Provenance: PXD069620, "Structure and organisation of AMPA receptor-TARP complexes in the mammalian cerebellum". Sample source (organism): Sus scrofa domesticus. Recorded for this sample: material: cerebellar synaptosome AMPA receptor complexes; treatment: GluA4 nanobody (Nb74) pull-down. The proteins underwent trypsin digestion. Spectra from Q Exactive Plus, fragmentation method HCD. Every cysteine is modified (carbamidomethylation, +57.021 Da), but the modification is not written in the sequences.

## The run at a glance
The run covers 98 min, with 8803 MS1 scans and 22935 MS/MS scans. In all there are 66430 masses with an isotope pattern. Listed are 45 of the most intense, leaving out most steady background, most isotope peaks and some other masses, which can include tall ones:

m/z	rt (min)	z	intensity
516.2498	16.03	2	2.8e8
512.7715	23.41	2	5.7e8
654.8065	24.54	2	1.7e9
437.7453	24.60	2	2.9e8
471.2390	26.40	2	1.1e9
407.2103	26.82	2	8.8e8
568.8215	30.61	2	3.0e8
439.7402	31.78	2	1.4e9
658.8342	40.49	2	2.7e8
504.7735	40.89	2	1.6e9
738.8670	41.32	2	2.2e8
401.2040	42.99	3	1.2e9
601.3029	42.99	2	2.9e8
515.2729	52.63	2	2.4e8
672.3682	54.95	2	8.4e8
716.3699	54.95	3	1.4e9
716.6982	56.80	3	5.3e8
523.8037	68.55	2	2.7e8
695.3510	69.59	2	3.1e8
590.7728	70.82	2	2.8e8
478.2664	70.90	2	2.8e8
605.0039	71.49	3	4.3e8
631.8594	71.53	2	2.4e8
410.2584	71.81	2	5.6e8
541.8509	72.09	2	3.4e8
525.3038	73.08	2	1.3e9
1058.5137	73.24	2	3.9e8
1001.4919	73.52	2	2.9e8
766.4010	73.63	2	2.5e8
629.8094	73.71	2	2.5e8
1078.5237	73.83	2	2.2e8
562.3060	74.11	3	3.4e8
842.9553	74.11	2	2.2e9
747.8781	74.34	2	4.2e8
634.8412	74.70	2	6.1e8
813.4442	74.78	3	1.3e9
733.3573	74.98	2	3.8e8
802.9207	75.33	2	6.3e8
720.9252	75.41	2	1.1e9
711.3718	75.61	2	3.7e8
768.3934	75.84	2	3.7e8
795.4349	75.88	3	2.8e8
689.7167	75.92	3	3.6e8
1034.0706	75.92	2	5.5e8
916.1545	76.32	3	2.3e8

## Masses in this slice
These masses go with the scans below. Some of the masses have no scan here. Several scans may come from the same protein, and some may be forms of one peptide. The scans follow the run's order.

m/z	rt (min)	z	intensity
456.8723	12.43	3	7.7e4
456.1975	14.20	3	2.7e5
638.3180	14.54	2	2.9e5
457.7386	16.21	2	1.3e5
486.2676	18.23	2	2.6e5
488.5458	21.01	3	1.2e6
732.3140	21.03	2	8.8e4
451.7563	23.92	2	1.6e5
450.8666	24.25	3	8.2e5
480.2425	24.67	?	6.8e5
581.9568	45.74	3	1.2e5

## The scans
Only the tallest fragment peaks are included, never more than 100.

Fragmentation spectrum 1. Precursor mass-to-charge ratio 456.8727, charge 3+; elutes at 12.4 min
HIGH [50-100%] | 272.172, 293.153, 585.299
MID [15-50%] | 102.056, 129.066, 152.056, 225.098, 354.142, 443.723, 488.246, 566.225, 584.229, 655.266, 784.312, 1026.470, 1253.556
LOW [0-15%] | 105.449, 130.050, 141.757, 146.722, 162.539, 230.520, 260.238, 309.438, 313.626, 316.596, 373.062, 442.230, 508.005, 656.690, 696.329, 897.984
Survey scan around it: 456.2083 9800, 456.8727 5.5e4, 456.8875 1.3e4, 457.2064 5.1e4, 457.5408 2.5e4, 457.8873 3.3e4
Ions assigned: 272.172 is y2 +PR, 488.246 is y4 +SE, 585.299 is y5 +P, 293.153 is y5^2, 225.098 is b2 +SH, 354.142 is b3 +E, 584.229 is b5 +TE, 655.266 is b6 +A, 784.312 is b7 +E, 696.329 is y6-H2O, 566.225 is b5-H2O, 102.056 is immonium E
Ranked matches:
1) SHETEAEPSEPR	very strong, 99%
Source protein: Mannosidase beta like (MANBAL, I3L5E1)

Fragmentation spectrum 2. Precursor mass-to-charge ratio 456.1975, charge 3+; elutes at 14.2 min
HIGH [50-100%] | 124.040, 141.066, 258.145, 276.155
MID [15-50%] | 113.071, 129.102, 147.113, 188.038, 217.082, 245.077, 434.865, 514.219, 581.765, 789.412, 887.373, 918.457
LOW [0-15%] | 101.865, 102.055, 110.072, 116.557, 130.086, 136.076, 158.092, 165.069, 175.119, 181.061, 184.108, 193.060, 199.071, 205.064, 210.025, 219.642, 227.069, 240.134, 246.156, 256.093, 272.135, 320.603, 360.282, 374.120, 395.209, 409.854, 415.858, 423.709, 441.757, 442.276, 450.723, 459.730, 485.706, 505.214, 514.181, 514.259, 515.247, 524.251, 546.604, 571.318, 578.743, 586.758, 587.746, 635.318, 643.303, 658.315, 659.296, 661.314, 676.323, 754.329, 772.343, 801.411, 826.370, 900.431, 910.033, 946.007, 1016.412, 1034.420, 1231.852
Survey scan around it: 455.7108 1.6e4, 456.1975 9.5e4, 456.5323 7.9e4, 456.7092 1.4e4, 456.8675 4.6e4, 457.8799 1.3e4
Ions assigned: 147.113 is y1 +K, 276.155 is y2 +E, 676.323 is y5 +ERD, 789.412 is y6 +L, 395.209 is y6^2, 918.457 is y7 +E, 459.730 is y7^2, 524.251 is y8^2 +E, 581.765 is y9^2 +D, 205.064 is b2 +GM[Oxidation], 129.102 is y1-H2O, 130.086 is y1-NH3, 258.145 is y2-H2O, 658.315 is y5-H2O, 659.296 is y5-NH3, 450.723 is y7-H2O^2, 515.247 is y8-H2O^2, 141.066 is b2-CH4SO, 256.093 is b3-CH4SO, 514.181 is b5-CH4SO, 434.865 is precursor-CH4SO^3, 374.120 is DEE internal, 514.259 is LERD internal, 102.055 is immonium E
Ranked matches:
1) GM[Oxidation]DEELERDEK	very strong, 99%
Source protein: Pyruvate dehydrogenase E1 component subunit beta (PDHB, A0A4X1VHD7)

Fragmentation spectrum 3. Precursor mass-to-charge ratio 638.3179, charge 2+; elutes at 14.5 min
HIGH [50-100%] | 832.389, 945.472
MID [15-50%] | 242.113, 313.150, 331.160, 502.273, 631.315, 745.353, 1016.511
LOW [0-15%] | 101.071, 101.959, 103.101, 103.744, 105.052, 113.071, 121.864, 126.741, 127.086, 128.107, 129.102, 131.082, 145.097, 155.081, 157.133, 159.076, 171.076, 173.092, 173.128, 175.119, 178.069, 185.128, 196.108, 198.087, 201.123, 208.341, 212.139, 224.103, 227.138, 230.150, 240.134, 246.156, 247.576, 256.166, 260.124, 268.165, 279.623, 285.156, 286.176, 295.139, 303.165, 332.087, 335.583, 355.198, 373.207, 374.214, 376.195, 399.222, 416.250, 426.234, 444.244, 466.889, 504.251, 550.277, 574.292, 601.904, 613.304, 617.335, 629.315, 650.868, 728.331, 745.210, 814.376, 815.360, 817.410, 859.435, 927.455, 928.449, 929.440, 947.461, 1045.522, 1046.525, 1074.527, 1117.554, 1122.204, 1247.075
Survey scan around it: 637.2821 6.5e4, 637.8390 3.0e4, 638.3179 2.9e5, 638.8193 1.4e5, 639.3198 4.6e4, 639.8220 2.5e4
Ions assigned: 175.119 is y1 +R, 246.156 is y2 +A, 374.214 is y3 +Q, 502.273 is y4 +Q, 631.315 is y5 +E, 745.353 is y6 +N, 832.389 is y7 +S, 945.472 is y8 +L, 1046.525 is y9 +T, 574.292 is y10^2 +T, 331.160 is b4, 444.244 is b5 +L, 613.304 is y5-H2O, 728.331 is y6-NH3, 814.376 is y7-H2O, 815.360 is y7-NH3, 927.455 is y8-H2O, 928.449 is y8-NH3, 313.150 is b4-H2O, 426.234 is b5-H2O, 101.071 is a2, 303.165 is a4, 416.250 is a5, 629.315 is precursor-H2O^2, 131.082 is GT-CO internal, 159.076 is GT internal, 173.128 is LS-CO internal, 201.123 is LS internal, 242.113 is GTT-H2O internal, 260.124 is GTT internal, 373.207 is GTTL internal
Ranked matches:
1) AGTTLSNEQQAR	moderate, 75%
2) anything else	very weak, 25%

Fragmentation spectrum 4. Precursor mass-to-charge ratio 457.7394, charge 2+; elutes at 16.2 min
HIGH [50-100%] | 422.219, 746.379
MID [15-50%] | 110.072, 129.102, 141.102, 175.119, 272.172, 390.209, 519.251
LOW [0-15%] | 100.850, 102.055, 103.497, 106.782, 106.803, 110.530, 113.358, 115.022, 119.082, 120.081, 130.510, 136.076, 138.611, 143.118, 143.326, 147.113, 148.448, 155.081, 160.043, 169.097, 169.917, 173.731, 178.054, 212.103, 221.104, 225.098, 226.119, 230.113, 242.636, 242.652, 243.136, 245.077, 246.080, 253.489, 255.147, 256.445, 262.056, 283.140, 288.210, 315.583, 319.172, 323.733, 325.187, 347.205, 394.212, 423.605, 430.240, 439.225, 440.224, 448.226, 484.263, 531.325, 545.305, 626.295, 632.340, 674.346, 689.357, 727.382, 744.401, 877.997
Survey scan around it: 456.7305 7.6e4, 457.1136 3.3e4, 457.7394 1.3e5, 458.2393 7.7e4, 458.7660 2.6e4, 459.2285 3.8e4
Ions assigned: 175.119 is y1 +R, 319.172 is y3 +GS, 390.209 is y4 +A, 519.251 is y5 +E, 632.340 is y6 +L, 689.357 is y7 +G, 746.379 is y8 +G, 422.219 is y9^2 +P, 169.097 is b2 +AP, 226.119 is b3 +G, 283.140 is b4 +G, 141.102 is a2, 255.147 is a4, 155.081 is PG internal, 212.103 is PGG internal, 243.136 is LE internal, 325.187 is PGGL internal, 102.055 is immonium E
Ranked matches:
1) APGGLEAGSR	very strong, 98%
Source protein: Shisa N-terminal domain-containing protein (A0A4X1SLN3)

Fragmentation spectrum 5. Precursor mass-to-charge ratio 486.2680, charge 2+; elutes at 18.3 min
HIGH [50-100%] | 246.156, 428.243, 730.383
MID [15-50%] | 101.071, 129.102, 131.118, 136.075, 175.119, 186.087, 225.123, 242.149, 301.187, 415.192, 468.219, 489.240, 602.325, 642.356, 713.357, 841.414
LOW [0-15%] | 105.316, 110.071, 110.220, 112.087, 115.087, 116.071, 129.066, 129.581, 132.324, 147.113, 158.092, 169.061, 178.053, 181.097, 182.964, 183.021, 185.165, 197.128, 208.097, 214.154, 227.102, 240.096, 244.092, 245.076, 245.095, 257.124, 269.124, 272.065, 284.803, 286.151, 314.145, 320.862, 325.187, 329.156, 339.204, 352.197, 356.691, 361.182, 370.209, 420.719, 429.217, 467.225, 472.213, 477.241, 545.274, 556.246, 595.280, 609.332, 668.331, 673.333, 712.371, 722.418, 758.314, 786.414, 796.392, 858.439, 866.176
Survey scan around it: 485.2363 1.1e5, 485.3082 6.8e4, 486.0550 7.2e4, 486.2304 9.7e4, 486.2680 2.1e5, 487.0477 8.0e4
Ions assigned: 175.119 is y1 +R, 246.156 is y2 +A, 361.182 is y3 +D, 489.240 is y4 +Q, 602.325 is y5 +I, 730.383 is y6 +Q, 858.439 is y7 +Q, 242.149 is b2 +LQ, 370.209 is b3 +Q, 158.092 is y1-NH3, 472.213 is y4-NH3, 712.371 is y6-H2O, 713.357 is y6-NH3, 356.691 is y6-H2O^2, 841.414 is y7-NH3, 420.719 is y7-H2O^2, 225.123 is b2-NH3, 352.197 is b3-H2O, 214.154 is a2, 244.092 is QD internal, 257.124 is QQ internal, 101.071 is immonium Q, 112.087 is immonium R-NH3
Ranked matches:
1) LQQIQDAR	very strong, 99%
Source protein: Protein rogdi homolog (ROGDI, A0A8W4FDE7)

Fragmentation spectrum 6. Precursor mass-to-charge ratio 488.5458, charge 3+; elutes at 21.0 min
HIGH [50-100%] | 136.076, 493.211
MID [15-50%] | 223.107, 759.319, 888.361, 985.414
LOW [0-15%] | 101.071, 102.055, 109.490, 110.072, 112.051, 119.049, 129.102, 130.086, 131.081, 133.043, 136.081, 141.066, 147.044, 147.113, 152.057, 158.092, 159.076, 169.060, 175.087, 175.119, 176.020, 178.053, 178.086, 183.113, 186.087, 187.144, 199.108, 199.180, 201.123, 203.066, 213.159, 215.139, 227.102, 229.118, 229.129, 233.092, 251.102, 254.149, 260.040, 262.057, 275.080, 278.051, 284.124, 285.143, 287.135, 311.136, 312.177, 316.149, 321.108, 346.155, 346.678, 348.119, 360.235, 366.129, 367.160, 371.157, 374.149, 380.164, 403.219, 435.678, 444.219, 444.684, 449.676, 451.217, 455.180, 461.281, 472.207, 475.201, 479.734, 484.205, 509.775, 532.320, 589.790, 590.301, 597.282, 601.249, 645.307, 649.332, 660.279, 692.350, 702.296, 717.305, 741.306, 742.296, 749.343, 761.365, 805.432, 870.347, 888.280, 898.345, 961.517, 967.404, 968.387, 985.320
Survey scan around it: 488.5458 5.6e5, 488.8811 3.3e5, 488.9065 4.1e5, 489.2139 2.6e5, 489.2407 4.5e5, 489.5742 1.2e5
Ions assigned: 175.119 is y1 +R, 312.177 is y2 +H, 472.207 is y3 +C, 601.249 is y4 +E, 702.296 is y5 +T, 759.319 is y6 +G, 380.164 is y6^2, 888.361 is y7 +E, 444.684 is y7^2, 985.414 is y8 +P, 493.211 is y8^2, 251.102 is b2 +YS, 366.129 is b3 +D, 158.092 is y1-NH3, 455.180 is y3-NH3, 741.306 is y6-H2O, 742.296 is y6-NH3, 371.157 is y6-H2O^2, 870.347 is y7-H2O, 435.678 is y7-H2O^2, 967.404 is y8-H2O, 968.387 is y8-NH3, 484.205 is y8-H2O^2, 233.092 is b2-H2O, 348.119 is b3-H2O, 223.107 is a2, 131.081 is GT-CO internal, 141.066 is GT-H2O internal, 159.076 is GT internal, 199.108 is PE-CO internal, 201.123 is DI-CO internal, 203.066 is SD internal, 227.102 is PE internal, 229.118 is DI internal, 284.124 is PEG internal, 316.149 is SDI internal, 102.055 is immonium E, 110.072 is immonium H, 133.043 is immonium C(cam), 136.076 is immonium Y
Ranked matches:
1) YSDIPEGTECHR	very strong, 99%
Source protein: NADH dehydrogenase [ubiquinone] 1 alpha subcomplex subunit 11 (NDUFA11, A0A8D1UWC0)

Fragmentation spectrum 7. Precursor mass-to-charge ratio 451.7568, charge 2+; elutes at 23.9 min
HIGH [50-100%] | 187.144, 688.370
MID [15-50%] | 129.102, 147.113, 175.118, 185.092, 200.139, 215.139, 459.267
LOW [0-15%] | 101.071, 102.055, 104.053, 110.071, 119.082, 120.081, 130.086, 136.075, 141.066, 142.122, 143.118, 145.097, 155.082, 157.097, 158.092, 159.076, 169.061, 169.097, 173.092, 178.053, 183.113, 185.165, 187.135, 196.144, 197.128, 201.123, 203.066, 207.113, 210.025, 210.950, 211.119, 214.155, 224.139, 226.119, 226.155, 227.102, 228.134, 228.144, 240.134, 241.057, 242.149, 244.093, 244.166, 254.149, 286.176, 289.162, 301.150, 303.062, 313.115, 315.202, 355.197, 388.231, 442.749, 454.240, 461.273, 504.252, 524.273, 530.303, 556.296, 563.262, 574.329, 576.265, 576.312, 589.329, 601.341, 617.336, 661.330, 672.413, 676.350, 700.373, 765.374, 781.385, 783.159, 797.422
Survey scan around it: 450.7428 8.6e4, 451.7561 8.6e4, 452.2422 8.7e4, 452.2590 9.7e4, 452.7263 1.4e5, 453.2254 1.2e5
Ions assigned: 175.118 is y1 +R, 289.162 is y3 +GG, 388.231 is y4 +V, 459.267 is y5 +A, 530.303 is y6 +A, 601.341 is y7 +A, 688.370 is y8 +S, 215.139 is b2 +TL, 158.092 is y1-NH3, 197.128 is b2-H2O, 355.197 is b4-H2O, 187.144 is a2, 442.749 is precursor-H2O^2, 228.134 is AVG internal, 242.149 is AAV internal, 301.150 is SAAA internal
Ranked matches:
1) TLSAAAVGGR	very strong, 99%
Source protein: Shisa N-terminal domain-containing protein (A0A4X1SLN3)

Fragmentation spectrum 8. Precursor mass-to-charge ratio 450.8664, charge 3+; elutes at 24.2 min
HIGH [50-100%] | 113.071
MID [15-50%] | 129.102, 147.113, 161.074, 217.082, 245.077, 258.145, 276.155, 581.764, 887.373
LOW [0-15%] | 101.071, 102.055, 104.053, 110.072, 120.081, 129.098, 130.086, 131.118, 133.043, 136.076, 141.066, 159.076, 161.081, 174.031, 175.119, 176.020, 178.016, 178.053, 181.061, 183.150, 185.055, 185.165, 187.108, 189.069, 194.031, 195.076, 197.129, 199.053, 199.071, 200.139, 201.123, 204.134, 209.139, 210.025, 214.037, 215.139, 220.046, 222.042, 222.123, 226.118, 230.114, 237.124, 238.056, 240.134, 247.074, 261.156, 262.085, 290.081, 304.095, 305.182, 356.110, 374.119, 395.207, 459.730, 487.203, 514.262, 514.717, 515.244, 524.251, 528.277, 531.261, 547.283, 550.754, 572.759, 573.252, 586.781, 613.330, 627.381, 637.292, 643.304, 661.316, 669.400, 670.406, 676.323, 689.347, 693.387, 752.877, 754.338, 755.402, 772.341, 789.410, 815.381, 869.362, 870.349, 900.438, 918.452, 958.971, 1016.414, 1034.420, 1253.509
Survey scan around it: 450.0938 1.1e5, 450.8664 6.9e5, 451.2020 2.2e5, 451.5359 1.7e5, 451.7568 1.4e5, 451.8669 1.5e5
Relative to scan 2, the neutral mass is about 15.99 Da lighter. Recurring here: scan 2's y2, y5, y6, y6^2, y7, y7^2, y8^2 and y9^2. Moved by the same mass: that scan's b2 to 189.069.
Ions assigned: 147.113 is y1 +K, 276.155 is y2 +E, 547.283 is y4 +RD, 676.323 is y5 +E, 789.410 is y6 +L, 395.207 is y6^2, 918.452 is y7 +E, 459.730 is y7^2, 524.251 is y8^2 +E, 581.764 is y9^2 +D, 189.069 is b2 +GM, 304.095 is b3 +D, 129.102 is y1-H2O, 130.086 is y1-NH3, 258.145 is y2-H2O, 900.438 is y7-H2O, 515.244 is y8-H2O^2, 572.759 is y9-H2O^2, 573.252 is y9-NH3^2, 161.074 is a2, 356.110 is DEE-H2O internal, 374.119 is DEE internal, 487.203 is DEEL internal, 514.262 is LERD internal, 528.277 is ELER internal, 102.055 is immonium E, 104.053 is immonium M
Ranked matches:
1) GMDEELERDEK	very strong, 99%
Source protein: Pyruvate dehydrogenase E1 component subunit beta (PDHB, A0A4X1VHD7)

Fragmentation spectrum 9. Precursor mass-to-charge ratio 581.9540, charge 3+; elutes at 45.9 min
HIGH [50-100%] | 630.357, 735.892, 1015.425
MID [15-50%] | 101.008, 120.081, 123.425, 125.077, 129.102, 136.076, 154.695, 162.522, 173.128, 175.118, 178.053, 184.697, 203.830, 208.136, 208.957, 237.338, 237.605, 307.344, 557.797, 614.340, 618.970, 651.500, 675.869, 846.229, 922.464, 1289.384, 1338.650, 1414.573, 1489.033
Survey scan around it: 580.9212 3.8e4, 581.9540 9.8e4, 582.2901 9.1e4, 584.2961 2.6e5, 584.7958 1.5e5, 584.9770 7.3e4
Ions assigned: none made
Ranked matches: no peptide assigned

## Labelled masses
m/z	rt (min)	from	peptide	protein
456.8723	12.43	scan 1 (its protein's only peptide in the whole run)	SHETEAEPSEPR	MANBAL (rests on one peptide)
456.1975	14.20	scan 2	GM[Oxidation]DEELERDEK	PDHB
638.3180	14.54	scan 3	AGTTLSNEQQAR (uncertain)	-
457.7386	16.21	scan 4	APGGLEAGSR	Shisa N-terminal domain-containing protein (A0A4X1SLN3)
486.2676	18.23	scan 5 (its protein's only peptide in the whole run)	LQQIQDAR	ROGDI (rests on one peptide)
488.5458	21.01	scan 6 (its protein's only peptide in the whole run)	YSDIPEGTECHR	NDUFA11 (rests on one peptide)
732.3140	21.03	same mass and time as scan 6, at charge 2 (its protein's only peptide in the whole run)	YSDIPEGTECHR	NDUFA11 (rests on one peptide)
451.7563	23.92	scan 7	TLSAAAVGGR	Shisa N-terminal domain-containing protein (A0A4X1SLN3)
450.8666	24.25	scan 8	GMDEELERDEK	PDHB
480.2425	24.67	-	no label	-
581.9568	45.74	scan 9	no label	-

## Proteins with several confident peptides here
- Scans 4 and 7: 2 peptides of Shisa N-terminal domain-containing protein (A0A4X1SLN3). These scans cover residues 36-45 and 64-73 of its 550 residues.